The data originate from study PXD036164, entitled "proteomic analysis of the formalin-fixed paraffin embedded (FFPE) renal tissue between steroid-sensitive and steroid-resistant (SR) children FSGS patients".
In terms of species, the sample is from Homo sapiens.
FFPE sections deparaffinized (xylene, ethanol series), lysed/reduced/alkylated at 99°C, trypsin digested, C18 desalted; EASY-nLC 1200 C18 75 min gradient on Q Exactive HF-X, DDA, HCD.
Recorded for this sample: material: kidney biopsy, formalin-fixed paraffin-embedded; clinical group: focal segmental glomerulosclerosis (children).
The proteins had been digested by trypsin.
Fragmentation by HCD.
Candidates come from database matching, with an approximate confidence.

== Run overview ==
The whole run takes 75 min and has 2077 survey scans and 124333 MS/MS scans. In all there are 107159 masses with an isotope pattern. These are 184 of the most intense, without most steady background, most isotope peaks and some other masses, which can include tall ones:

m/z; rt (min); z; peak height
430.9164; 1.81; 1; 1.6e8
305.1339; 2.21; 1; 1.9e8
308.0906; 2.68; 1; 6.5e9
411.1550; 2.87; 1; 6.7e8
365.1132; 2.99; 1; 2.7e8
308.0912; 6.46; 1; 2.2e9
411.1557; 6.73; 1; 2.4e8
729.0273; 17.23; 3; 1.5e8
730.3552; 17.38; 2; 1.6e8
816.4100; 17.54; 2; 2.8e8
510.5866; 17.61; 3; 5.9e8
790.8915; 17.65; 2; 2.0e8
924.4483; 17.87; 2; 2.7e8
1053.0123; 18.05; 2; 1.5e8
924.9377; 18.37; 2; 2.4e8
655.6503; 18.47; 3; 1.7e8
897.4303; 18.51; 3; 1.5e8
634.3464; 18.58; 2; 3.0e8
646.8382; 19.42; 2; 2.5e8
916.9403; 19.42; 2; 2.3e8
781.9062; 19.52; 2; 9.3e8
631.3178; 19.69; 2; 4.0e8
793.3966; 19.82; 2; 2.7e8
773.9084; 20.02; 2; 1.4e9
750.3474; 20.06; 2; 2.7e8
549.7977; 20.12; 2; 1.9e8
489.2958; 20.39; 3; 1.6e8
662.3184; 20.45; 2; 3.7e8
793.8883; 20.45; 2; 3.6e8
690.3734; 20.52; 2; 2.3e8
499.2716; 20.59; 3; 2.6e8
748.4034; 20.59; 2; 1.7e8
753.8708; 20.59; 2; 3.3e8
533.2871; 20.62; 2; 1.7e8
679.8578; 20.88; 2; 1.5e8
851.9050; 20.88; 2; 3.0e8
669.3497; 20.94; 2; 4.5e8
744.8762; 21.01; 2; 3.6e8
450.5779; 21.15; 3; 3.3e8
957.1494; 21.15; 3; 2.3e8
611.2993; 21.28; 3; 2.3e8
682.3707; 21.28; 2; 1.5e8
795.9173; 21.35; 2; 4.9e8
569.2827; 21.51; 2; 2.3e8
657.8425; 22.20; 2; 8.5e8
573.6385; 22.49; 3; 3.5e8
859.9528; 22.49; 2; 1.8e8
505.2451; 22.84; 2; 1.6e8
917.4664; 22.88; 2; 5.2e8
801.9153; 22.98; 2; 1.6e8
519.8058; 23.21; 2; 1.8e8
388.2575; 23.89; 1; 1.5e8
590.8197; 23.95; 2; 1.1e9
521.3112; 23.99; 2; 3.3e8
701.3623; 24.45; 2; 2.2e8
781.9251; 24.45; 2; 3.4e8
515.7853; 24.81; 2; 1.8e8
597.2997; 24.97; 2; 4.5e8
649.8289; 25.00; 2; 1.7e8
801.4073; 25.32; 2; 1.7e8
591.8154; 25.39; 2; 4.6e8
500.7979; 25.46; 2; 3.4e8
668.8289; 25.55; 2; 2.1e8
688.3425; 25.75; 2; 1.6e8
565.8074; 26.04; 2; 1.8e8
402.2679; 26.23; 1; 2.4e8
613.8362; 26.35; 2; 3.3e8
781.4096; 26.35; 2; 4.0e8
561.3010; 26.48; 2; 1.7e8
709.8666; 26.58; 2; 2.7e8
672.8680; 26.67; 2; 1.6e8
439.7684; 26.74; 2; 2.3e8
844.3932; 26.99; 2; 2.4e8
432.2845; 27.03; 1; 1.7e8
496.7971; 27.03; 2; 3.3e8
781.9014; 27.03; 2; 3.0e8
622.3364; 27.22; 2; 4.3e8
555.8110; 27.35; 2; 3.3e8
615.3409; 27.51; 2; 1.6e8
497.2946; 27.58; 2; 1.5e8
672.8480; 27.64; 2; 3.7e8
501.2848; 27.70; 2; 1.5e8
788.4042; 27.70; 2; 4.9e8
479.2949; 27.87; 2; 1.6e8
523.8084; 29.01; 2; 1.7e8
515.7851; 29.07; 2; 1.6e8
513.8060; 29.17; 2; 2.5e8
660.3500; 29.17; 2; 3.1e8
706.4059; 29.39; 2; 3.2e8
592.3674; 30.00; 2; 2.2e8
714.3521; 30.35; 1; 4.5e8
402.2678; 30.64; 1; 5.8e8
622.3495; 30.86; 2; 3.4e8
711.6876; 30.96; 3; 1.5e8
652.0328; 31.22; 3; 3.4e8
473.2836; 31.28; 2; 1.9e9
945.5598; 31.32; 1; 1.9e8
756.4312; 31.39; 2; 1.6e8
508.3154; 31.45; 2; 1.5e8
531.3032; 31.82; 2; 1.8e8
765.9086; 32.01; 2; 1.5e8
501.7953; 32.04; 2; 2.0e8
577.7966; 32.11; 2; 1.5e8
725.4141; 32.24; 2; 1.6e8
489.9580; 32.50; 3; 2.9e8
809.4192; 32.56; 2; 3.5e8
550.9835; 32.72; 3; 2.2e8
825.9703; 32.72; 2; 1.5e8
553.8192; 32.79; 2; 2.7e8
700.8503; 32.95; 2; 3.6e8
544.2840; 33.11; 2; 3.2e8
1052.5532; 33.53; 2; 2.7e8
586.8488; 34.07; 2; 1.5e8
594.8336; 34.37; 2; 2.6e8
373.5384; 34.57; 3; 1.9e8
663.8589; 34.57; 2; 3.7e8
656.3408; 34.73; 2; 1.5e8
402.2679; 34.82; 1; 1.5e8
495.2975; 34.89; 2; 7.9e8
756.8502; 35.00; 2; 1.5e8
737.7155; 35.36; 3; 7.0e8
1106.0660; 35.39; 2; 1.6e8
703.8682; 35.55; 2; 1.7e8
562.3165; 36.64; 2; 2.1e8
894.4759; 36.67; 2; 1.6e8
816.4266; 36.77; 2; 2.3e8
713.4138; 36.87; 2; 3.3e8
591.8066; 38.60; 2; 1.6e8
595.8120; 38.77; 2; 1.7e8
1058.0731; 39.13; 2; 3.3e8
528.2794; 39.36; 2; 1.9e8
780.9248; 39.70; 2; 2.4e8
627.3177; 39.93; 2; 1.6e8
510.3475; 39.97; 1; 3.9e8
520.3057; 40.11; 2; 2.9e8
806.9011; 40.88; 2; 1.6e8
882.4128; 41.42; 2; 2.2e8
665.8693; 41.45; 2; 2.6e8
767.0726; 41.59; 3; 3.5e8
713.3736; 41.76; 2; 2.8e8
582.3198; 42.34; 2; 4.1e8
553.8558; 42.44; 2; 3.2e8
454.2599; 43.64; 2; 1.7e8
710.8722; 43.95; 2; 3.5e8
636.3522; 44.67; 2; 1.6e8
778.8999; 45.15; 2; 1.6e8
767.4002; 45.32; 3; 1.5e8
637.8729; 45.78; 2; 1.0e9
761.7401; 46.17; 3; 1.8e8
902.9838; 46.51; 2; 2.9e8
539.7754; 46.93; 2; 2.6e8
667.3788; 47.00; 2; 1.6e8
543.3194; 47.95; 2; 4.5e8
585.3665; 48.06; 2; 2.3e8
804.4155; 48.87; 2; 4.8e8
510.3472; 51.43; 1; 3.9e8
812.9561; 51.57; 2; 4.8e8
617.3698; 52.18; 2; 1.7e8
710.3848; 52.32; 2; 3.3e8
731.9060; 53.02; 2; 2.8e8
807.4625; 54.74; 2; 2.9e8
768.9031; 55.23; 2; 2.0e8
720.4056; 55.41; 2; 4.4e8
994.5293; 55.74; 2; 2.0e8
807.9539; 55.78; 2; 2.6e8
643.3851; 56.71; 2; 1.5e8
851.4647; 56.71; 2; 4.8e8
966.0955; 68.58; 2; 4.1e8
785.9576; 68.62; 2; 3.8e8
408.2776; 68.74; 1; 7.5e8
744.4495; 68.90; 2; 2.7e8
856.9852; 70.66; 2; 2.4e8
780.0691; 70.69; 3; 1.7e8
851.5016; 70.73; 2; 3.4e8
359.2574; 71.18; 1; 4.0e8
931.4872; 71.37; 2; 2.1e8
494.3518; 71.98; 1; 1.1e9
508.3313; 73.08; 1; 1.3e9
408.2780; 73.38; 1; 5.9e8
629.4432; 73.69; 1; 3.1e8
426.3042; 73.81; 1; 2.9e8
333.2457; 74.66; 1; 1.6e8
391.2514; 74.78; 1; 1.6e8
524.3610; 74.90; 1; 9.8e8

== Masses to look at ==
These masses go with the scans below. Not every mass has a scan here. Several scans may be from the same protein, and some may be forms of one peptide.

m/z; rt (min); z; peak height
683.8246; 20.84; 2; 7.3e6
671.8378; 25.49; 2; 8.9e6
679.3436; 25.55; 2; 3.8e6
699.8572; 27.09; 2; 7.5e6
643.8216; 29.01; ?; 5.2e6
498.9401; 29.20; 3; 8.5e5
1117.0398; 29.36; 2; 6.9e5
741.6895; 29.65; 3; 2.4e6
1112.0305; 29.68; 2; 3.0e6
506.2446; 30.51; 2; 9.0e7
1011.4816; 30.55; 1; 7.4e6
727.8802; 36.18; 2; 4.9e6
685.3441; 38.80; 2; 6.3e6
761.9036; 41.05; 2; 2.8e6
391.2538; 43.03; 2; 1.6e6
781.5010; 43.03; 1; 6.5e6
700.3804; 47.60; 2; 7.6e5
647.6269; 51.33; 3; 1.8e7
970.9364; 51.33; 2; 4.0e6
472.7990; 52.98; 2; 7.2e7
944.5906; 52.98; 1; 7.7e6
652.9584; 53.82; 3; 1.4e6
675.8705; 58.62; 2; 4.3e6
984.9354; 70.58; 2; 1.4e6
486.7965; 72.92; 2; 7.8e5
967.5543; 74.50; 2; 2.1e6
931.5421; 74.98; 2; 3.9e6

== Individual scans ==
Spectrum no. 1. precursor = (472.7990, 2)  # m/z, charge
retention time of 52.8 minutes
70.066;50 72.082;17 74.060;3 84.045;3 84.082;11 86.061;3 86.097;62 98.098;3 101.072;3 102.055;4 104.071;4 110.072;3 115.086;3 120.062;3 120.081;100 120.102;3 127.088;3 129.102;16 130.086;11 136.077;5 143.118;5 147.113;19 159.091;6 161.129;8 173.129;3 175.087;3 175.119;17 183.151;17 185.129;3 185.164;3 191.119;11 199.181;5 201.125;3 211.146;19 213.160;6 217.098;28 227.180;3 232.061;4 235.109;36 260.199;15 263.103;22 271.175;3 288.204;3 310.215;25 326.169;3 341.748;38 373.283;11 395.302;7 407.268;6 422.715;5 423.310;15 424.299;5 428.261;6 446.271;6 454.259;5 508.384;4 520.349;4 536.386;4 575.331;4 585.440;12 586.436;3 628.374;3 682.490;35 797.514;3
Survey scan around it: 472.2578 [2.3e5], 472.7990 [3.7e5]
Likeliest peptide: FDPLVILK
How sure: confident, 99%
Source protein: Acyl-coenzyme A synthetase ACSM2A, mitochondrial (ACSM2A, Q08AH3) (or a close relative)
Ions assigned:
immonium F 120.08
immonium L/I 86.10
immonium P 70.07
y6++ 341.75
a2 235.11
y6 682.49
int PLV 310.22
b2 263.10
int PL 211.15
y1 147.11
immonium V 72.08
int PL-CO 183.15
y1-H2O 129.10
y2 260.20
y5 585.44
y1-NH3 130.09
y3 373.28
immonium K-NH3 84.08
int LV 213.16
int PLVIL 536.39
int LV-CO 185.16
y7 797.51

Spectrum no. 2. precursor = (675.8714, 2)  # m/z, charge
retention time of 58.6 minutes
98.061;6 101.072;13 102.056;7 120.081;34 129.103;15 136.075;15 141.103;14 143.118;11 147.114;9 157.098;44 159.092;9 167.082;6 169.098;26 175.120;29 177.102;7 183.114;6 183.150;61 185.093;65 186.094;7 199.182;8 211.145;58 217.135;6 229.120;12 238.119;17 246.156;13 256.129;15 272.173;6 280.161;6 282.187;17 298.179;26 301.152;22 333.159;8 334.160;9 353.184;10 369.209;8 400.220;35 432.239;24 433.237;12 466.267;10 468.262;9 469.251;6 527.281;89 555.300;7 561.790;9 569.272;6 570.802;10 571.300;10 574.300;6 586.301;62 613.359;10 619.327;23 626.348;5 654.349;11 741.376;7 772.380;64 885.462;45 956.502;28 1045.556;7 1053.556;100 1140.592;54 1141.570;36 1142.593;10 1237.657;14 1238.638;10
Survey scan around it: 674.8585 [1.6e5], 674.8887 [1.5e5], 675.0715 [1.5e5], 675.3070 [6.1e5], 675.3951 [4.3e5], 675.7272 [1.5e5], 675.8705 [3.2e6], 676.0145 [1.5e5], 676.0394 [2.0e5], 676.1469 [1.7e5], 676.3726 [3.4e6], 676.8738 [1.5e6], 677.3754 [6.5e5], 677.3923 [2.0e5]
Likeliest peptide: LPSPALWWVN[-17.0265]GK
How sure: likely, 65%
Source protein: Acyl-coenzyme A synthetase ACSM2A, mitochondrial (ACSM2A, Q08AH3) (or a close relative), if the peptide is right
Ions assigned:
y9 1053.56
y9++ 527.28
int PS 185.09
y6 772.38
y5 586.30
a2 183.15
b2 211.15
y10 1140.59
y7 885.46
int PS-CO 157.10
y4 400.22
y8 956.50
int PA 169.10
b3 298.18
y11++ 619.33
y3 301.15
int SPA-H2O 238.12
y1-H2O 129.10
int SPA 256.13
y11 1237.66
int PA-CO 141.10
y10++ isotope 571.30
int PSPA 353.18
b5 466.27
y10++ 570.80
y1 147.11
immonium W 159.09
int PALW 468.26
y10-H2O++ 561.79
y5-NH3 569.27
int PS-H2O 167.08

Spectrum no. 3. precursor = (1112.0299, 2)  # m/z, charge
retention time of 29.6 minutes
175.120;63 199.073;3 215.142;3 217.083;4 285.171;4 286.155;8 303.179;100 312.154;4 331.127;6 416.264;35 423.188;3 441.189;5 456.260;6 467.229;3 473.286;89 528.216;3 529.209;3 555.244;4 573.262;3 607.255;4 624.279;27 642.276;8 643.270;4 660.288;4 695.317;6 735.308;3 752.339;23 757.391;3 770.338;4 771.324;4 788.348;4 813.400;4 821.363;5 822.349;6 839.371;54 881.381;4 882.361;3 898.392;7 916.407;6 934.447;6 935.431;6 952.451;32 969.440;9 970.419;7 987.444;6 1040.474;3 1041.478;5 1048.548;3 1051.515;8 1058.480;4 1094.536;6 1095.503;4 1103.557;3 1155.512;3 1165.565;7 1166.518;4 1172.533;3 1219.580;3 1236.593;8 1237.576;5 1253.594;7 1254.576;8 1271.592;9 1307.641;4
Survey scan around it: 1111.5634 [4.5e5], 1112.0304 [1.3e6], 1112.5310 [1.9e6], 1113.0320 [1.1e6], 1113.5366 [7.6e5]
Likeliest peptide: ELSENSQQAANVLSGAC[+47.9847]GLQR
How sure: probable, 90%
Source protein: Acyl-coenzyme A synthetase ACSM2A, mitochondrial (ACSM2A, Q08AH3)
Ions assigned:
y2 303.18
y4 473.29
y1 175.12
y8 839.37
y3 416.26
y9 952.45
y5 624.28
y7 752.34
b12 1271.59
b9-H2O 969.44
y12 1236.59
b6-H2O 642.28
y2-NH3 286.16
y10 1051.52
b12-NH3 1254.58
y11 1165.57
b9-NH3 970.42
b8-H2O 898.39
b12-H2O 1253.59
y8-NH3 822.35
y6 695.32
b9 987.44
int SEN 331.13
b8 916.41
y4-NH3 456.26
y9-H2O 934.45
y9-NH3 935.43
y8-H2O 821.36
y5-NH3 607.26
b5-H2O 555.24
b10 1058.48
y13 1307.64
int SE 217.08
b7-H2O 770.34
b6 660.29
b7-NH3 771.32
y2-H2O 285.17
b3-H2O 312.15
b7 788.35
a2 215.14
y7-NH3 735.31
int SE-H2O 199.07
b11 1172.53
b10-H2O 1040.47
y12-NH3 1219.58

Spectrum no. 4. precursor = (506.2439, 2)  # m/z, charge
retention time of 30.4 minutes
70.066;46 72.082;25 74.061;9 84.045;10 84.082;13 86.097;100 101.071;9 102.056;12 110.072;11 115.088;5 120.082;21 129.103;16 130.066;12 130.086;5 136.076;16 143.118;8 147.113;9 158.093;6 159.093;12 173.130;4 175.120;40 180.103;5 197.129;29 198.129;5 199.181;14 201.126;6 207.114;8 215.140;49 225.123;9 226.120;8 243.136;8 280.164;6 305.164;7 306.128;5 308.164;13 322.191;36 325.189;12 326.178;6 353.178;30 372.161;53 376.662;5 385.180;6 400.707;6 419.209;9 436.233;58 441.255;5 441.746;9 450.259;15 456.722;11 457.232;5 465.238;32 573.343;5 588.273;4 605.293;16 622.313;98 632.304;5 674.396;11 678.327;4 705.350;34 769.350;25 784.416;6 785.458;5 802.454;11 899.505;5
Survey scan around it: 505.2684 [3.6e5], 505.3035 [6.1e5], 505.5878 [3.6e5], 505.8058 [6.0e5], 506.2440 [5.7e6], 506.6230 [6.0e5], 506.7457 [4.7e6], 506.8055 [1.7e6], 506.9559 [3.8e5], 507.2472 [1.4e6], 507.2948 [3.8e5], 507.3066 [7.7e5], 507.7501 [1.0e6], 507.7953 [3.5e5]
Likeliest peptide: ELM[+15.9949]WNFR
How sure: confident, 99%
Source protein: Acyl-coenzyme A synthetase ACSM2A, mitochondrial (ACSM2A, Q08AH3) (or a close relative)
Ions assigned:
immonium L/I 86.10
y4 622.31
y3 436.23
b3-H2O 372.16
a2 215.14
y1 175.12
y2 322.19
y5-CH4SO 705.35
y5-CH4SO++ 353.18
y5 769.35
immonium F 120.08
y4-NH3 605.29
a1 102.06
immonium W 159.09
immonium E-H2O 84.05
b2-H2O 225.12
y3-NH3 419.21
b2 243.14
y2-NH3 305.16
y5++ 385.18
y1-NH3 158.09
y5-NH3++ 376.66

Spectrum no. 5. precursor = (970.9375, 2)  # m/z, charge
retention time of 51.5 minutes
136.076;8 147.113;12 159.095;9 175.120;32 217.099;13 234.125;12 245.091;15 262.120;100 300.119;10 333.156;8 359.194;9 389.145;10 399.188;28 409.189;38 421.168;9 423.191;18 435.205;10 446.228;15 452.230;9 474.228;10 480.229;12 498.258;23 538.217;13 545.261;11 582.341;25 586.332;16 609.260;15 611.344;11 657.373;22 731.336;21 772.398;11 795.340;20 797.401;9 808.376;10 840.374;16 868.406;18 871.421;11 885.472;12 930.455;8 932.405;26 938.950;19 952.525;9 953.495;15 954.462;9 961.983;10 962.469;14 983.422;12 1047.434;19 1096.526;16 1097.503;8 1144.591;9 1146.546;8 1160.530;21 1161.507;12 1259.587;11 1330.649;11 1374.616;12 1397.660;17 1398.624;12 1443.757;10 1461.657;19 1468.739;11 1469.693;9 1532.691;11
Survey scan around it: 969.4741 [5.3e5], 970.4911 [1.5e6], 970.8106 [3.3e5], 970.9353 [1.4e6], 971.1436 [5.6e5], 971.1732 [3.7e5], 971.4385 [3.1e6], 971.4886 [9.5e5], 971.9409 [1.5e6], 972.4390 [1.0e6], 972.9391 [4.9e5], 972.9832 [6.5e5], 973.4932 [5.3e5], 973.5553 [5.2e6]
Likeliest peptide: FNFASDVLDHWADM[+15.9949]EK
How sure: confident, 99%
Source protein: Acyl-coenzyme A synthetase ACSM2A, mitochondrial (ACSM2A, Q08AH3) (or a close relative)
Ions assigned:
b2 262.12
b3 409.19
y7 932.41
y9 1160.53
y12++ 731.34
y6 795.34
y8 1047.43
y12 1461.66
y7-CH4SO 868.41
y3 423.19
y14++ 840.37
y5 609.26
b2-NH3 245.09
y4 538.22
y11 1374.62
y1 147.11
a2 234.13
b4 480.23
y10 1259.59
y5-CH4SO 545.26
y13 1532.69
y14-CH4SO++ 808.38
y3-CH4SO 359.19
a4 452.23
immonium W 159.10
int NFA 333.16
b10 1146.55

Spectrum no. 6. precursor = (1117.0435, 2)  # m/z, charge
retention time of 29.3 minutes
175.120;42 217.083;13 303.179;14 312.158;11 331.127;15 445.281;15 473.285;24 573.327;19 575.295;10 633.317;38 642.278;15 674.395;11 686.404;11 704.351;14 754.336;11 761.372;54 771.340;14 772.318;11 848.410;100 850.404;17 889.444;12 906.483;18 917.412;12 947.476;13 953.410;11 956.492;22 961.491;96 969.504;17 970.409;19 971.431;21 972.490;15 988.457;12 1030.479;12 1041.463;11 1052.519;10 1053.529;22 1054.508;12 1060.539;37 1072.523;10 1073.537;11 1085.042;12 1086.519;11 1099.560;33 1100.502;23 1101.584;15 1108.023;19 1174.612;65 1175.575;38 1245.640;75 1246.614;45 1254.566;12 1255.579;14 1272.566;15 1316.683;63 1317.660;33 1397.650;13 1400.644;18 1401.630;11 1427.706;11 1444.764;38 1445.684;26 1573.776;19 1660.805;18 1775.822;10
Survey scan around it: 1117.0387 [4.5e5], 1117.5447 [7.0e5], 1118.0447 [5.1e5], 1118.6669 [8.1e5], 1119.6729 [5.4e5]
Compared with scan 3, the neutral mass is about 10.03 Da heavier. Recurring here: scan 3's y1, y2 and y4.
Likeliest peptide: ELSENSQ[+0.9840]QAANVLSGAC[+57.0215]GLQR
How sure: likely, 65%
Close rivals: ELSENSQQ[+0.9840]AANVLSGAC[+57.0215]GLQR [unlikely, 35%]
Too few site-determining ions to place the modification firmly.
Source protein: Acyl-coenzyme A synthetase ACSM2A, mitochondrial (ACSM2A, Q08AH3)
Ions assigned, assuming the first:
y8 848.41
y9 961.49
y12 1245.64
y11 1174.61
y13 1316.68
y7 761.37
y1 175.12
y5 633.32
y10 1060.54
y4 473.29
b9-H2O 970.41
y15 1573.78
precursor-H2O++ 1108.02
y16 1660.81
b6-H2O 642.28
int SEN 331.13
b12 1272.57
b12-H2O isotope 1255.58
y2 303.18
y6 704.35
int SE 217.08
b12-H2O 1254.57
b10-H2O 1041.46
y14-NH3 1427.71
b3-H2O 312.16
y20++ 1052.52

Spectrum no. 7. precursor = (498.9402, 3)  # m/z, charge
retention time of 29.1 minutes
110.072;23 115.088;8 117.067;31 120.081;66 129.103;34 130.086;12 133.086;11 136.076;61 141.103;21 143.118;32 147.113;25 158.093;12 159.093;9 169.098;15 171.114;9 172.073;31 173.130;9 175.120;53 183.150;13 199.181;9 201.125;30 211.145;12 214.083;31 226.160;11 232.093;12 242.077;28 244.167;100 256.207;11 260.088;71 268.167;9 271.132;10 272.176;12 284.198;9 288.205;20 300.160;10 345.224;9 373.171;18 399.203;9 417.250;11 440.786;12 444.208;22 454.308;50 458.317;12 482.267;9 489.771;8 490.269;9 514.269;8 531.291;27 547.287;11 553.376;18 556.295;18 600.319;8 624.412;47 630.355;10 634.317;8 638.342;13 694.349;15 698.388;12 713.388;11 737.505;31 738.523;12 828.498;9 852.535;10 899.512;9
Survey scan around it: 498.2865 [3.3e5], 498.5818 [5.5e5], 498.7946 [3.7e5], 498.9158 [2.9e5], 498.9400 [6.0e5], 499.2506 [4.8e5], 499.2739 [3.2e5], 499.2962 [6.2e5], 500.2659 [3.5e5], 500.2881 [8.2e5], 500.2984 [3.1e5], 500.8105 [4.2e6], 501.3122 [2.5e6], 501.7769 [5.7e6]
Likeliest peptide: GNVLPPGTEGDIGIR
How sure: probable, 90%
Source protein: Acyl-coenzyme A synthetase ACSM2A, mitochondrial (ACSM2A, Q08AH3) (or a close relative)
Ions assigned:
y1 175.12
b2 172.07
y2 288.21
y11++ 556.30
y1-NH3 158.09
y11-H2O++ 547.29
y6 630.36
y3 345.22

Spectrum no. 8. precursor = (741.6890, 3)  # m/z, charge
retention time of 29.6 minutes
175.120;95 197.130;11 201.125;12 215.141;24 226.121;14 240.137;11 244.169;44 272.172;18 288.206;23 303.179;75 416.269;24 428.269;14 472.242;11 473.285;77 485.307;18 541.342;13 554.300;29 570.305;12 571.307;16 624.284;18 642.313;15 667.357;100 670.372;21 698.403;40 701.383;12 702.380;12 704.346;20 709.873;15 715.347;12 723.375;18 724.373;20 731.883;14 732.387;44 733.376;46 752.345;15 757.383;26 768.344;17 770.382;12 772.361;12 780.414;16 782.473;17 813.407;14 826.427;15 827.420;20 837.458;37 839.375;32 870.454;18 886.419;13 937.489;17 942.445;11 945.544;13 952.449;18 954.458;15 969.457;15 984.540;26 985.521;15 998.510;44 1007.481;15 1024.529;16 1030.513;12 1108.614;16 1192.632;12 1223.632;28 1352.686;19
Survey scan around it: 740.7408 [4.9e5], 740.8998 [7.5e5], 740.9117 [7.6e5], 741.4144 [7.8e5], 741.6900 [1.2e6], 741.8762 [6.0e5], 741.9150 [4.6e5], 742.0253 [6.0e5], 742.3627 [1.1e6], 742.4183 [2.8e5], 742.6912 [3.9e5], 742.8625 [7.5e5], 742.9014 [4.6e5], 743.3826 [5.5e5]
Likeliest peptide: ELSENSQQAANVLSGAC[+47.9847]GLQR
How sure: possible, 40%
Source protein: Acyl-coenzyme A synthetase ACSM2A, mitochondrial (ACSM2A, Q08AH3), if the peptide is right
Ions assigned:
y1 175.12
y4 473.29
y2 303.18
y8 839.38
a2 215.14
y3 416.27
y9 952.45
y5 624.28
y7 752.35

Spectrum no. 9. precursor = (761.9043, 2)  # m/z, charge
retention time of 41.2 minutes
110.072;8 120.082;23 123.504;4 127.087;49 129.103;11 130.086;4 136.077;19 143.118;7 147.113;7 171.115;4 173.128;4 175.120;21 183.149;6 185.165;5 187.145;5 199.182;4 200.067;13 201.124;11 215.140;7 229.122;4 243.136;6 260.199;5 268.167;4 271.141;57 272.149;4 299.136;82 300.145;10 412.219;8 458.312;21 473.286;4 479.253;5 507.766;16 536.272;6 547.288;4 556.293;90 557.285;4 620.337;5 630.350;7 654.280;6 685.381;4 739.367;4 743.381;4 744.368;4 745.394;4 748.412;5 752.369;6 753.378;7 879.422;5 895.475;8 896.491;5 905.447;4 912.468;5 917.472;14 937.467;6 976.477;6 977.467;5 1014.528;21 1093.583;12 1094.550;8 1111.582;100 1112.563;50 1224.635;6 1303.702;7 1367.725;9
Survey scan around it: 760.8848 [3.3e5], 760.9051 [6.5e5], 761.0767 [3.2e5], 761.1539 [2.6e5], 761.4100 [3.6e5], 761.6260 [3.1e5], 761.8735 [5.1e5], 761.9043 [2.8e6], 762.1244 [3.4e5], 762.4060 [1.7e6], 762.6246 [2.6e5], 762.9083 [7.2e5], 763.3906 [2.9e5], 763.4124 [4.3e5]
Relative to scan 7, the neutral mass is about 28.00 Da heavier. The peaks in common include scan 7's y1 and y11++. Moved by the same mass: scan 7's b2 to 200.07.
Likeliest peptide: [+27.9949]-GNVLPPGTEGDIGIR
How sure: probable, 85%
Source protein: Acyl-coenzyme A synthetase ACSM2A, mitochondrial (ACSM2A, Q08AH3) (or a close relative)
Ions assigned:
y11 1111.58
y11++ 556.29
b3 299.14
a3 271.14
y1 175.12
y4 458.31
y10 1014.53
y10++ 507.77
y9 917.47
b2 200.07
y11-NH3 1094.55
b4 412.22
precursor-NH3++ 753.38
int IG-CO 143.12
y11-H2O++ 547.29
int IG 171.12

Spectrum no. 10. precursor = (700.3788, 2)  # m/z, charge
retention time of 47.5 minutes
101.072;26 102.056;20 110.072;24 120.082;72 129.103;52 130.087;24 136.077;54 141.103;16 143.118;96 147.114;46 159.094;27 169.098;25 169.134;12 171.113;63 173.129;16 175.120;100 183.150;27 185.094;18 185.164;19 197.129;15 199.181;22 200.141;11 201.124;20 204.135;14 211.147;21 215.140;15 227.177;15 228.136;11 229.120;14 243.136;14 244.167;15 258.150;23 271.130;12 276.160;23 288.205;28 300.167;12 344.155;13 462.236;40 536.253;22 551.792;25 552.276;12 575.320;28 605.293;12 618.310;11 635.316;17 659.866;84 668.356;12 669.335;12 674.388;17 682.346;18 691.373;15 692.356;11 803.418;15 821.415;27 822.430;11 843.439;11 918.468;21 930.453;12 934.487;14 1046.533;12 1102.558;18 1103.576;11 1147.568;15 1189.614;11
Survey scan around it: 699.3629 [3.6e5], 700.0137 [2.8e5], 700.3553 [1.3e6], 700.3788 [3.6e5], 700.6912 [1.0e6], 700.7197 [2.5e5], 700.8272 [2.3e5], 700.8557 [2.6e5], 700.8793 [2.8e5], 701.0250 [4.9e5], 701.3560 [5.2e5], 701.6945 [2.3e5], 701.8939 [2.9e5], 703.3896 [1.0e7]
Likeliest peptide: LPSPALWW[+31.9898]VNGK
How sure: probable, 85%
Source protein: Acyl-coenzyme A synthetase ACSM2A, mitochondrial (ACSM2A, Q08AH3) (or a close relative)
Ions assigned:
y1-H2O 129.10
y1 147.11
immonium W 159.09
a2 183.15
y6 821.42
y9++ 551.79
y1-NH3 130.09
b2 211.15
y9 1102.56
y5 635.32
precursor-H2O++ 691.37
y7 934.49
y2 204.14
y3-H2O 300.17
y10 1189.61

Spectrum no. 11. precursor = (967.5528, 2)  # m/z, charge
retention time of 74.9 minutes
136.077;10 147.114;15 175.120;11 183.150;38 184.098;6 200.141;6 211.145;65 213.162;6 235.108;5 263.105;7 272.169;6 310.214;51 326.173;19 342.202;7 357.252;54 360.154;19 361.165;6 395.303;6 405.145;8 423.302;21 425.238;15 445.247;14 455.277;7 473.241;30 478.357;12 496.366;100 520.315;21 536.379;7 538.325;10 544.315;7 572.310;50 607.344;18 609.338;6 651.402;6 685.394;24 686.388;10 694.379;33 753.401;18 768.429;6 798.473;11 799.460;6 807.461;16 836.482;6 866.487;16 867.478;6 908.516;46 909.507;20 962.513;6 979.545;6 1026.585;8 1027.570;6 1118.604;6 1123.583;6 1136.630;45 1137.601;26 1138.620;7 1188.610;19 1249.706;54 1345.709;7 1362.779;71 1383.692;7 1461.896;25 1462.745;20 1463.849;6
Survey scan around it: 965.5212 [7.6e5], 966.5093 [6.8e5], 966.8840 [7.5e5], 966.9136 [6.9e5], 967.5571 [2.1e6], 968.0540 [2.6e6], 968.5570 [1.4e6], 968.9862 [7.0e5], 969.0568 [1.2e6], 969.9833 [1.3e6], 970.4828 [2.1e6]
Compared with scan 1, the neutral mass is about 989.51 Da heavier. Shared peaks include scan 1's b2 and y1. Moved by the same mass: scan 1's y2 to 1249.71 (y10 here), y3 to 1362.78 (y11 here).
Likeliest peptide: FDPLVILK[+100.0160]TLSSYPIK
How sure: probable, 90%
Source protein: Acyl-coenzyme A synthetase ACSM2A, mitochondrial (ACSM2A, Q08AH3) (or a close relative)
Ions assigned:
y11 1362.78
int PL 211.15
y3 357.25
y10 1249.71
int PLV 310.21
b5 572.31
y8 908.52
y9 1136.63
int PL-CO 183.15
y6 694.38
b4 473.24
b6 685.39
y4 520.32
b3 360.15
int DPL 326.17
y5 607.34
y7 807.46
y1 147.11
int DPLV 425.24
a4 445.25
b7 798.47
immonium Y 136.08
b8 1026.59
b2 263.11
a5 544.32
int PLVIL 536.38
int LK[+100.0160] 342.20
int LV 213.16
y9-H2O 1118.60
a2 235.11

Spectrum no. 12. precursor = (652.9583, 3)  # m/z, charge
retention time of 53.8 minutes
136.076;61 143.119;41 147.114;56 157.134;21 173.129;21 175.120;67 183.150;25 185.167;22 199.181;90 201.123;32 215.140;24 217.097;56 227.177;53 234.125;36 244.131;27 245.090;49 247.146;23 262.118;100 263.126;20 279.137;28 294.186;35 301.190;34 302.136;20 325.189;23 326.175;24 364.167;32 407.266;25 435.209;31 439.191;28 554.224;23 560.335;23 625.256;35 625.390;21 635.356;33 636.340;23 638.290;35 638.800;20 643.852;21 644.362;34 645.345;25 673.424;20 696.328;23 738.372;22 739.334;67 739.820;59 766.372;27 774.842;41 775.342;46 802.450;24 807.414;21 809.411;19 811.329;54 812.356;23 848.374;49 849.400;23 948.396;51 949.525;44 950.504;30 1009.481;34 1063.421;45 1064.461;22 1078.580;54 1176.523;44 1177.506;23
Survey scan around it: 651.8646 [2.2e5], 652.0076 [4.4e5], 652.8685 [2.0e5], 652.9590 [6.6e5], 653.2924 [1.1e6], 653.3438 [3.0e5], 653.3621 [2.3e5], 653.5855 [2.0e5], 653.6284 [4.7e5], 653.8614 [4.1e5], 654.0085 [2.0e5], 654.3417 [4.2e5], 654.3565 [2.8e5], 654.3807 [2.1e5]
Against scan 5, this peptide measures about 15.99 Da heavier. The peaks in common include scan 5's b2 and y1. Shifted by that mass: scan 5's y3 to 439.19, y5 to 625.26, y6 to 811.33, y7 to 948.40, y8 to 1063.42.
Likeliest peptide: FNFASDVLDHWADM[+31.9898]EK
How sure: probable, 90%
Source protein: Acyl-coenzyme A synthetase ACSM2A, mitochondrial (ACSM2A, Q08AH3) (or a close relative)
Ions assigned:
b2 262.12
y1 147.11
y6 811.33
y7 948.40
b2-NH3 245.09
y14++ 848.37
y13++ isotope 775.34
y8 1063.42
y9 1176.52
y13++ 774.84
a2 234.13
y10++ 638.29
y5 625.26
b9 1009.48
y3 439.19
y4 554.22
int SDV 302.14

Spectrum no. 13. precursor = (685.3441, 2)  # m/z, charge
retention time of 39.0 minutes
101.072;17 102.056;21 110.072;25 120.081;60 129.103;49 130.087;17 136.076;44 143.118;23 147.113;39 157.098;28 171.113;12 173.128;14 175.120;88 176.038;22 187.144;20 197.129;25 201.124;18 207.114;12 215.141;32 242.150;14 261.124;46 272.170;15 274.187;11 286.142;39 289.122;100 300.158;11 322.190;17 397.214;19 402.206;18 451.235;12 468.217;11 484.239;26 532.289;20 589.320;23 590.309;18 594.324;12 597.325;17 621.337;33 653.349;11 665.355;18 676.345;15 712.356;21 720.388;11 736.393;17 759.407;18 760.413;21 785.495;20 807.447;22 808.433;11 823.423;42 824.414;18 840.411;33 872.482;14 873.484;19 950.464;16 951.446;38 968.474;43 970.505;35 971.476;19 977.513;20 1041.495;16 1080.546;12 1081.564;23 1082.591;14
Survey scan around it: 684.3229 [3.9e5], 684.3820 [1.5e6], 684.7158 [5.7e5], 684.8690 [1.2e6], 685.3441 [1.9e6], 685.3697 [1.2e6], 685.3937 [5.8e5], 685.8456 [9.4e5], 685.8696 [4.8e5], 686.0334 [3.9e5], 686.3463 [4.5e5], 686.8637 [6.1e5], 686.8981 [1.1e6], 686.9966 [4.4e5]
Likeliest peptide: [+27.9949]-M[+15.9949]LLQQDLSSYK
How sure: probable, 90%
Source protein: Acyl-coenzyme A synthetase ACSM2A, mitochondrial (ACSM2A, Q08AH3) (or a close relative)
Ions assigned:
b2 289.12
y1-H2O 129.10
a2 261.12
immonium Y 136.08
y8 968.47
y1 147.11
y8-NH3 951.45
y7 840.41
y4 484.24
y9 1081.56
b1 176.04
y6 712.36
y3 397.21
b3 402.21
immonium Q 101.07
y1-NH3 130.09
y5 597.33
y8-H2O 950.46
b5-CH4SO 594.32

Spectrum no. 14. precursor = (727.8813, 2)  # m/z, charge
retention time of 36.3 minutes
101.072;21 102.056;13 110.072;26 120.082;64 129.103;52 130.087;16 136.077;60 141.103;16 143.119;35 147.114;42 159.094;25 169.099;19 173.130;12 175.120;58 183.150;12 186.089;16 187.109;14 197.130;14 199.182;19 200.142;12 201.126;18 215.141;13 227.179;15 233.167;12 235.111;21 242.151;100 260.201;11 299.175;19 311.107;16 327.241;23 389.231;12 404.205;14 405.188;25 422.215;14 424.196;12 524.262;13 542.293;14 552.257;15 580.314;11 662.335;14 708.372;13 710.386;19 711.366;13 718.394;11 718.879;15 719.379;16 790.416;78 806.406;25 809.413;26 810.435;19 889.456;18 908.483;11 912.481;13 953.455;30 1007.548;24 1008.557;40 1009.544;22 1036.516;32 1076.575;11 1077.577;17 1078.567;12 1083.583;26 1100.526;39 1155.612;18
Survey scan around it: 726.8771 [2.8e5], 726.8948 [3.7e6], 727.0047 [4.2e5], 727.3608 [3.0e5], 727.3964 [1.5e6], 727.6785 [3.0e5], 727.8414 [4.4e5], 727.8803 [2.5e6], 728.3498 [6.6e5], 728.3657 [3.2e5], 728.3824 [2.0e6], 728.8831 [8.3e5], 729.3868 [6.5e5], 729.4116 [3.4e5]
Likeliest peptide: AGLIFM[+31.9898]PGTIQM[+15.9949]K
How sure: unlikely, 35%
Source protein: Acyl-coenzyme A synthetase ACSM2A, mitochondrial (ACSM2A, Q08AH3) (or a close relative), if the peptide is right
Ions assigned:
b3 242.15
y7 790.42
immonium F 120.08
y1-H2O 129.10
y1 147.11
y9 1100.53
y8 953.46
y3-NH3 405.19
a2 101.07
y8-CH4SO 889.46
precursor-NH3++ 719.38
y1-NH3 130.09
precursor-H2O++ 718.88
y3 422.22
int IFM[+31.9898] 424.20

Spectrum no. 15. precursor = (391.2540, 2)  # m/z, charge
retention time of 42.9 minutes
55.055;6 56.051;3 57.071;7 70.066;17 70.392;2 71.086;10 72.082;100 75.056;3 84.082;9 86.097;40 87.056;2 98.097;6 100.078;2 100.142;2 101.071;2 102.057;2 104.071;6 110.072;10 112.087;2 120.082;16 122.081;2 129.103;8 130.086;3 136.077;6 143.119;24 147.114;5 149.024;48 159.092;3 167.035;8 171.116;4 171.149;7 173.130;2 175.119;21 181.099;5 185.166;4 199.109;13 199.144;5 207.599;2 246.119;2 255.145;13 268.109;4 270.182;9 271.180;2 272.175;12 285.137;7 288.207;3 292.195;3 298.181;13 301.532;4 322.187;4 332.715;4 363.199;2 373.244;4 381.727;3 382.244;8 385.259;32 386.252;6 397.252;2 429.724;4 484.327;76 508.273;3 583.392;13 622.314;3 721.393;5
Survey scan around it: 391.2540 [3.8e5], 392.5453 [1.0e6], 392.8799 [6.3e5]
Likeliest peptide: [+27.9949]-VAVVLPR
How sure: probable, 85%
Source protein: Acyl-coenzyme A synthetase ACSM2A, mitochondrial (ACSM2A, Q08AH3)
Ions assigned:
immonium V 72.08
y4 484.33
immonium L/I 86.10
y3 385.26
y1 175.12
immonium P 70.07
b2 199.11
y2-NH3 255.15
y5 583.39
b3 298.18
y2 272.18
a3 270.18
precursor-H2O++ 382.24
int VV-CO 171.15
b2-H2O 181.10
int VV 199.14
a2 171.12
y5++ 292.20
immonium R-NH3 112.09
b4 397.25

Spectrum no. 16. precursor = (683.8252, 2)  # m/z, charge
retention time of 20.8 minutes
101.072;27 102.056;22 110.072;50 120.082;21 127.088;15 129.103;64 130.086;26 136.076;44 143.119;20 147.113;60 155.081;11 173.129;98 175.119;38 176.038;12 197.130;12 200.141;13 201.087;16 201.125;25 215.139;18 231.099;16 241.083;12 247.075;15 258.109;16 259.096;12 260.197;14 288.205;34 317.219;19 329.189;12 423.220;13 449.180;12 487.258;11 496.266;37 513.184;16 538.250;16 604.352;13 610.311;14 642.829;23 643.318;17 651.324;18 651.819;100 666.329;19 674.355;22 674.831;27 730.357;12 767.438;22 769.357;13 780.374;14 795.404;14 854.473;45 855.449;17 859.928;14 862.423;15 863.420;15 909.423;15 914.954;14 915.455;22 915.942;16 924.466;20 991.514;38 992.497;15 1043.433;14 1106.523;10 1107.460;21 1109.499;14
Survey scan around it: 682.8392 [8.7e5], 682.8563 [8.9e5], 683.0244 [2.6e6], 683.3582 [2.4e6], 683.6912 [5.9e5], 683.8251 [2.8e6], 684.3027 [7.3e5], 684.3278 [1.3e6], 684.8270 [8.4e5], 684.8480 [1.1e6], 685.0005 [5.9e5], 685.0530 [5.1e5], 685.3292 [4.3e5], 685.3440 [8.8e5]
Likeliest peptide: [+27.9949]-M[+15.9949]AEHSYSSLGLK
How sure: probable, 85%
Source protein: Acyl-coenzyme A synthetase ACSM2A, mitochondrial (ACSM2A, Q08AH3) (or a close relative)
Ions assigned:
precursor-CH4SO++ 651.82
y1-H2O 129.10
y1 147.11
immonium H 110.07
y8 854.47
immonium Y 136.08
y9 991.51
y9++ 496.27
y1-NH3 130.09
y7 767.44
immonium E 102.06
b10 1107.46
y3 317.22
b4 513.18
b2 247.08
y2 260.20
b1 176.04
b4-CH4SO 449.18
y9-H2O++ 487.26

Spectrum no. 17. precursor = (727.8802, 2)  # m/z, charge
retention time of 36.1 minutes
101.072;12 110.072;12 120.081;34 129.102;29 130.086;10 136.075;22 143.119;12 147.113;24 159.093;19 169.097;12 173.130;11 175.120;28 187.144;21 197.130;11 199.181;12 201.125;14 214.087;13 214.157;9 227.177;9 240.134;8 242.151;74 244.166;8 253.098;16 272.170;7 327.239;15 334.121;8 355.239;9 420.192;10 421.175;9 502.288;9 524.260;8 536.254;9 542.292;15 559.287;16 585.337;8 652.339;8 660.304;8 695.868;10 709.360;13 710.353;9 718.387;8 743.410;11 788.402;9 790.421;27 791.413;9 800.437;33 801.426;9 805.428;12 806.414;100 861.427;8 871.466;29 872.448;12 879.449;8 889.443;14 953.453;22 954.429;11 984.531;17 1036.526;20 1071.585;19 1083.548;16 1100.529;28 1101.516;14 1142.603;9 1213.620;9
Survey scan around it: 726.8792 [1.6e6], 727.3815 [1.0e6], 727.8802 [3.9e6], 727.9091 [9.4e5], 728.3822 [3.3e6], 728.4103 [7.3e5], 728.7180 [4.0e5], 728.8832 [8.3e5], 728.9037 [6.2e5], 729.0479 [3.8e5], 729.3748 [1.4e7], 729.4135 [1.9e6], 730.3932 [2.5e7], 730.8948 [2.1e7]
Likeliest peptide: AGLIFM[+15.9949]PGTIQM[+31.9898]K
How sure: probable, 85%
Source protein: Acyl-coenzyme A synthetase ACSM2A, mitochondrial (ACSM2A, Q08AH3) (or a close relative)
Ions assigned:
y7 806.41
b3 242.15
immonium F 120.08
y1-H2O 129.10
y9 1100.53
y1 147.11
y8 953.45
y9-CH4SO 1036.53
y6 709.36
a2 101.07
y3-H2O 420.19
y1-NH3 130.09
y7-H2O 788.40
a3 214.16
y3-NH3 421.18
y10 1213.62
b4 355.24
int PGTIQM[+31.9898] 660.30
y5 652.34

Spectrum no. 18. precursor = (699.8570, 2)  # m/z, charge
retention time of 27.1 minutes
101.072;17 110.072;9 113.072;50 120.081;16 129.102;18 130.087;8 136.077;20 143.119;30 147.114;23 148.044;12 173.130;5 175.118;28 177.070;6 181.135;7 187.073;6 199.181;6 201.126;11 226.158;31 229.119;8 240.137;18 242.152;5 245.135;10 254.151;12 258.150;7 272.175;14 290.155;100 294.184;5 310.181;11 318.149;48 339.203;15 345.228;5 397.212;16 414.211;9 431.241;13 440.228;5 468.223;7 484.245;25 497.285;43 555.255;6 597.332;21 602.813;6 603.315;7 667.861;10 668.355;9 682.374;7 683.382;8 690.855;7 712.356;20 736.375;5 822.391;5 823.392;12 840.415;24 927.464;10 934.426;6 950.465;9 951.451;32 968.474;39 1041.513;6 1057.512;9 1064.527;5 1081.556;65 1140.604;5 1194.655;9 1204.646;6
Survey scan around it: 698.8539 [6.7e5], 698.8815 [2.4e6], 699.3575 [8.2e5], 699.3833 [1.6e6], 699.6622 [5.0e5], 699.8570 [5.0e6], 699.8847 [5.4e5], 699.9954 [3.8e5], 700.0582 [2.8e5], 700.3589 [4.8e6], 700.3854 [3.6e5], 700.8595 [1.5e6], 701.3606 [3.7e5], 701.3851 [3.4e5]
Relative to scan 13, the neutral mass is about 29.03 Da heavier. Shared peaks include that scan's y1, y3, y4, y5, y6, y7, y8 and y9. Moved by the same mass: that scan's b2 to 318.15, b3 to 431.24.
Likeliest peptide: [+57.0215]-M[+15.9949]LLQQDLSSYK
How sure: probable, 85%
Source protein: Acyl-coenzyme A synthetase ACSM2A, mitochondrial (ACSM2A, Q08AH3) (or a close relative)
Ions assigned:
a2 290.16
y9 1081.56
b2 318.15
y8 968.47
y8-NH3 951.45
y4 484.25
y7 840.42
y1 147.11
y5 597.33
y6 712.36
immonium Y 136.08
y1-H2O 129.10
immonium Q 101.07
y3 397.21
b3 431.24
y7-NH3 823.39
b2-CH4SO 254.15
y2 310.18
int LS 201.13
y10 1194.66
y8-H2O 950.47
int DL 229.12
y1-NH3 130.09
precursor-H2O++ 690.86
a1 177.07
int LQ 242.15
int LS-CO 173.13
y7-H2O 822.39
y9-NH3 1064.53

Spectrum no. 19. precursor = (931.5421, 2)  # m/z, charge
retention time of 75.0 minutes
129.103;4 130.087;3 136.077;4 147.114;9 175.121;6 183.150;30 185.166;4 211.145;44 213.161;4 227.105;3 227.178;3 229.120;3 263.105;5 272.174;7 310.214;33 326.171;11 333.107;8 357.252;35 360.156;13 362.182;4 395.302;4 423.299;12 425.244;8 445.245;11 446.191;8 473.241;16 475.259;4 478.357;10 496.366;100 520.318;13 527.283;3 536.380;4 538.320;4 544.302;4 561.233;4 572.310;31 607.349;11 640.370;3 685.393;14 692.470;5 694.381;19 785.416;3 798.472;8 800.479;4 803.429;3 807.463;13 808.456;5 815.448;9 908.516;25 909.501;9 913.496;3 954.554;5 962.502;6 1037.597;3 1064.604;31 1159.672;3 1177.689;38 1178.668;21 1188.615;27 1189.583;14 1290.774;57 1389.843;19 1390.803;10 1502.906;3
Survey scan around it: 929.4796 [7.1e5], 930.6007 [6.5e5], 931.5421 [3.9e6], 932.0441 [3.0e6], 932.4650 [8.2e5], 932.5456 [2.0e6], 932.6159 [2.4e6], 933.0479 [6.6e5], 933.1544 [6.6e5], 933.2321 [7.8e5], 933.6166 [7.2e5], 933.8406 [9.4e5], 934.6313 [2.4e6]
Against scan 11, this peptide measures about 72.02 Da lighter. The peaks in common include that scan's b7, y1, y3, y4, y5, y6, y7 and y8. Shifted by that mass: scan 11's y9 to 1064.60, y10 to 1177.69, y11 to 1290.77.
Likeliest peptide: FDPLVILK[+27.9949]TLSSYPIK
How sure: probable, 90%
Source protein: Acyl-coenzyme A synthetase ACSM2A, mitochondrial (ACSM2A, Q08AH3) (or a close relative)
Ions assigned:
y11 1290.77
int PL 211.15
y10 1177.69
y3 357.25
int PLV 310.21
y9 1064.60
b5 572.31
int PL-CO 183.15
y8 908.52
y12 1389.84
y6 694.38
b4 473.24
b6 685.39
y4 520.32
y7 807.46
b3 360.16
int PLVI 423.30
a4 445.25
y5 607.35
int DPL 326.17
y1 147.11
b7 798.47
int DPLV 425.24
b2 263.11
int PLVILK[+27.9949] 692.47
y1-H2O 129.10
int LV-CO 185.17
int LV 213.16
int PLVIL 536.38
immonium Y 136.08
y13 1502.91
b9-H2O 1037.60
y10-H2O 1159.67
int IL 227.18
y1-NH3 130.09

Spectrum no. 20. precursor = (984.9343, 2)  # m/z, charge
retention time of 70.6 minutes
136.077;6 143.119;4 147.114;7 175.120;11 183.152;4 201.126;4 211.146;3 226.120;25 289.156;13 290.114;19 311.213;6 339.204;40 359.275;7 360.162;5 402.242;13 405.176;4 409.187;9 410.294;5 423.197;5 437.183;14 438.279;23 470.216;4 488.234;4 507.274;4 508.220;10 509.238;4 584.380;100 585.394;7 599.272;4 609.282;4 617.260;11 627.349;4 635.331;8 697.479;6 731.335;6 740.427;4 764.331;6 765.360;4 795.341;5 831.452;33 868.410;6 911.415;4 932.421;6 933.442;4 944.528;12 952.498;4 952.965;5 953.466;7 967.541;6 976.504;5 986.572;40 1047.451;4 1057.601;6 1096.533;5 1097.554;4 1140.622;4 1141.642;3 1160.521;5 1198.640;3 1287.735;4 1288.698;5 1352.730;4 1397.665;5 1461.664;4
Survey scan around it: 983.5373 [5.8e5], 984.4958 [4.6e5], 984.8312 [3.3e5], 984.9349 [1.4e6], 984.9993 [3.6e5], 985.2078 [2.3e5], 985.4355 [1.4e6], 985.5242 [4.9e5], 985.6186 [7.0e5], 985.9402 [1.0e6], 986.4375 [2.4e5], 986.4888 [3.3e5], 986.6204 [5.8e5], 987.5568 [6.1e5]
Likeliest peptide: [+27.9949]-FNFASDVLDHWADM[+15.9949]EK
How sure: possible, 40%
Source protein: Acyl-coenzyme A synthetase ACSM2A, mitochondrial (ACSM2A, Q08AH3) (or a close relative), if the peptide is right
Ions assigned:
b2 290.11
b3 437.18
b4 508.22
a3 409.19
y1 147.11
y6-CH4SO 731.34
y9 1160.52
y6 795.34
y3 423.20
y3-H2O 405.18

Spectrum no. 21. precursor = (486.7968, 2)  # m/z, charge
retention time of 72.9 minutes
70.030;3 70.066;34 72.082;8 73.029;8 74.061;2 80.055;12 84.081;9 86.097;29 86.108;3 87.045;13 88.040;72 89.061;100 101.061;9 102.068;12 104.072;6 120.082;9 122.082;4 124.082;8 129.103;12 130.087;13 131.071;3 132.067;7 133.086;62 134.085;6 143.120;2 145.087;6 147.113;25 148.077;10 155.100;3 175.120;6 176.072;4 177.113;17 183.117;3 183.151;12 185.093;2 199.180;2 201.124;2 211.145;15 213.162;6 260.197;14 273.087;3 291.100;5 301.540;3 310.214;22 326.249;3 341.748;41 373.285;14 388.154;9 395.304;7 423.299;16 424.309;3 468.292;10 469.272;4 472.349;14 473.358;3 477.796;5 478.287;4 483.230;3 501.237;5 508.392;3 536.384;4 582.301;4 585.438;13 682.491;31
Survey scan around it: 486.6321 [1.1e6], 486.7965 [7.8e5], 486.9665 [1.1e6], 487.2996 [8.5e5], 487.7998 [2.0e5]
Compared with scan 1, the neutral mass is about 28.00 Da heavier. Shared peaks include scan 1's y1, y2, y3, y5, y6 and y6++. Moved by the same mass: that scan's b2 to 291.10.
Likeliest peptide: [+27.9949]-FDPLVILK
How sure: probable, 85%
Source protein: Acyl-coenzyme A synthetase ACSM2A, mitochondrial (ACSM2A, Q08AH3) (or a close relative)
Ions assigned:
immonium D 88.04
y6++ 341.75
immonium P 70.07
y6 682.49
immonium L/I 86.10
y1 147.11
int PLV 310.21
int PLVI 423.30
y2 260.20
y4 472.35
y3 373.29
y5 585.44
y1-NH3 130.09
y1-H2O 129.10
a1 148.08
immonium K-NH3 84.08
immonium F 120.08
b3 388.15
immonium V 72.08
precursor-H2O++ 477.80
b2 291.10
b4 501.24
b5-H2O 582.30
int PLVIL 536.38
b1 176.07
precursor-NH3++ 478.29
b4-H2O 483.23
b2-H2O 273.09

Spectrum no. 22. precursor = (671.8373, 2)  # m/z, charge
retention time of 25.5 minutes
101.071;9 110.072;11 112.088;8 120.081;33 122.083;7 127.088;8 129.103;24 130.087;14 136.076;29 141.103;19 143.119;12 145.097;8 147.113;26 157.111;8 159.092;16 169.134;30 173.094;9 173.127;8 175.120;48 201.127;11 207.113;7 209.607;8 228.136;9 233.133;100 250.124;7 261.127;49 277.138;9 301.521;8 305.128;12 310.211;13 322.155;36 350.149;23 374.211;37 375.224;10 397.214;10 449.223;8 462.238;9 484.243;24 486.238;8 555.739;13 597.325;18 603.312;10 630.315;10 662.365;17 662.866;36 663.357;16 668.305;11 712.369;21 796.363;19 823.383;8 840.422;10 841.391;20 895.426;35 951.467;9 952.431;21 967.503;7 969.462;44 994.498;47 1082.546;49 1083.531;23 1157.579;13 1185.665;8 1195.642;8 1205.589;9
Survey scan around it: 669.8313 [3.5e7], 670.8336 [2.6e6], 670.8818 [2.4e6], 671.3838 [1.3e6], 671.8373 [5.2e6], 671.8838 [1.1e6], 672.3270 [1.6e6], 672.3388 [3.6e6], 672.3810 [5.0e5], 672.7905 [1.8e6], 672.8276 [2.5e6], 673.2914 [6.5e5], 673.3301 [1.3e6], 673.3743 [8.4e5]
Relative to scan 18, this peptide measures about 56.04 Da lighter. Recurring here: scan 18's y1, y3, y4 and y5.
Likeliest peptide: M[+15.9949]LLQQ[+0.9840]DLSSYK
How sure: probable, 85%
Close rivals: M[+15.9949]LLQ[+0.9840]QDLSSYK [unlikely, 10%]
Too few site-determining ions to place the modification firmly.
Source protein: Acyl-coenzyme A synthetase ACSM2A, mitochondrial (ACSM2A, Q08AH3) (or a close relative)
Ions assigned, assuming the first:
a2 233.13
y9 1082.55
b2 261.13
y8 969.46
b3 374.21
immonium Y 136.08
y1 147.11
y1-H2O 129.10
y4 484.24
y8-NH3 952.43
y7 841.39
y5 597.33
y1-NH3 130.09
b3-CH4SO 310.21
y3 397.21
immonium Q 101.07
y7-H2O 823.38
y10 1195.64

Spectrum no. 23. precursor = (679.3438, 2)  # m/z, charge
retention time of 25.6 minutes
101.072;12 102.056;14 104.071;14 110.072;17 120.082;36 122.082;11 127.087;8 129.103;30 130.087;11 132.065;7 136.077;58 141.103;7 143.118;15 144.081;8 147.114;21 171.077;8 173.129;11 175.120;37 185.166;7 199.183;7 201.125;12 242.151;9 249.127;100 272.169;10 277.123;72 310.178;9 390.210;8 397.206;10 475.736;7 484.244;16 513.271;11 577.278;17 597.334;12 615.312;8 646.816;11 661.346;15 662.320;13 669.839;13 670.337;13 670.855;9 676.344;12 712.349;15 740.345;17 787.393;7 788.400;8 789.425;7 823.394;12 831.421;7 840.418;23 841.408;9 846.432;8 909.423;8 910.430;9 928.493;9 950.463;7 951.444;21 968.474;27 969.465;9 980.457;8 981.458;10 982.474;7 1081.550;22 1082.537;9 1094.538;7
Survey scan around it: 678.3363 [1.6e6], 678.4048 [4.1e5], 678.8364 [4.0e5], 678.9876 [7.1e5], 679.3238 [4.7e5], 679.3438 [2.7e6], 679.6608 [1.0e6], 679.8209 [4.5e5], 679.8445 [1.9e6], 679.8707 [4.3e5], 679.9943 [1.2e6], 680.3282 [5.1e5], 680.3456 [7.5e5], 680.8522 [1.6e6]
Relative to scan 18, the neutral mass is about 41.03 Da lighter. Recurring here: that scan's y2, y3, y4, y5, y6, y7, y8 and y9. Moved by the same mass: that scan's b2 to 277.12, b3 to 390.21.
Likeliest peptide: M[+31.9898]LLQQDLSSYK
How sure: probable, 85%
Source protein: Acyl-coenzyme A synthetase ACSM2A, mitochondrial (ACSM2A, Q08AH3) (or a close relative)
Ions assigned:
a2 249.13
b2 277.12
immonium Y 136.08
y1-H2O 129.10
y8 968.47
y7 840.42
y9 1081.55
y8-NH3 951.44
y1 147.11
y4 484.24
y6 712.35
precursor-H2O++ 670.34
y5 597.33
int LS 201.13
y7-NH3 823.39
immonium Q 101.07
int LS-CO 173.13
y1-NH3 130.09
y3 397.21
y2 310.18
int LQ 242.15
b3 390.21
y8-H2O 950.46
y8-H2O++ 475.74

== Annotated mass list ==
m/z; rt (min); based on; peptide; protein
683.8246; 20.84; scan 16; [+27.9949]-M[+15.9949]AEHSYSSLGLK; ACSM2A (or a close relative)
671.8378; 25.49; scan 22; M[+15.9949]LLQQ[+0.9840]DLSSYK (site uncertain); ACSM2A (or a close relative)
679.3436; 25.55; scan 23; M[+31.9898]LLQQDLSSYK; ACSM2A (or a close relative)
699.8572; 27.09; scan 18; [+57.0215]-M[+15.9949]LLQQDLSSYK; ACSM2A (or a close relative)
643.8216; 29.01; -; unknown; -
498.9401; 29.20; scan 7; GNVLPPGTEGDIGIR; ACSM2A (or a close relative)
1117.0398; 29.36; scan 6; ELSENSQ[+0.9840]QAANVLSGAC[+57.0215]GLQR (site uncertain); ACSM2A
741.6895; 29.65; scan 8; ELSENSQQAANVLSGAC[+47.9847]GLQR (only a guess); ACSM2A, if the peptide is right
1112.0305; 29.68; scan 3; ELSENSQQAANVLSGAC[+47.9847]GLQR; ACSM2A
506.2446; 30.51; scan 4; ELM[+15.9949]WNFR; ACSM2A (or a close relative)
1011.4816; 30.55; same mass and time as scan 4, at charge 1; ELM[+15.9949]WNFR; ACSM2A (or a close relative)
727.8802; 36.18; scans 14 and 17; AGLIFM[+15.9949]PGTIQM[+31.9898]K; ACSM2A (or a close relative)
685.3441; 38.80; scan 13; [+27.9949]-M[+15.9949]LLQQDLSSYK; ACSM2A (or a close relative)
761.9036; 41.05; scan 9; [+27.9949]-GNVLPPGTEGDIGIR; ACSM2A (or a close relative)
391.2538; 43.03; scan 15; [+27.9949]-VAVVLPR; ACSM2A
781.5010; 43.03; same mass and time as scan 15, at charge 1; [+27.9949]-VAVVLPR; ACSM2A
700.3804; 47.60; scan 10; LPSPALWW[+31.9898]VNGK; ACSM2A (or a close relative)
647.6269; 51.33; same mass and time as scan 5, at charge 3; FNFASDVLDHWADM[+15.9949]EK; ACSM2A (or a close relative)
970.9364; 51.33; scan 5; FNFASDVLDHWADM[+15.9949]EK; ACSM2A (or a close relative)
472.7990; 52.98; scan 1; FDPLVILK; ACSM2A (or a close relative)
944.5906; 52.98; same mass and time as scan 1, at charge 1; FDPLVILK; ACSM2A (or a close relative)
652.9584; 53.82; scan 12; FNFASDVLDHWADM[+31.9898]EK; ACSM2A (or a close relative)
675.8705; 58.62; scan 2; LPSPALWWVN[-17.0265]GK (uncertain); ACSM2A (or a close relative), if the peptide is right
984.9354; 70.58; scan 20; [+27.9949]-FNFASDVLDHWADM[+15.9949]EK (only a guess); ACSM2A (or a close relative), if the peptide is right
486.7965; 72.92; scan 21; [+27.9949]-FDPLVILK; ACSM2A (or a close relative)
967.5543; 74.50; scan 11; FDPLVILK[+100.0160]TLSSYPIK; ACSM2A (or a close relative)
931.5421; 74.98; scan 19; FDPLVILK[+27.9949]TLSSYPIK; ACSM2A (or a close relative)

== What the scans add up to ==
- Scans 1, 3, 4, 5, 6, 7, 9, 10, 11, 12, 13, 15, 16, 17, 18, 19, 21, 22 and 23: 11 peptides of Acyl-coenzyme A synthetase ACSM2A, mitochondrial (ACSM2A, Q08AH3). These scans cover residues 44-59, 64-75, 78-105, 109-115, 129-141, 230-241, 291-306, 317-327 and 399-413 of its 577 residues. 9 of the peptides could also come from a close relative. Scans 2, 8, 14 and 20 may belong here too.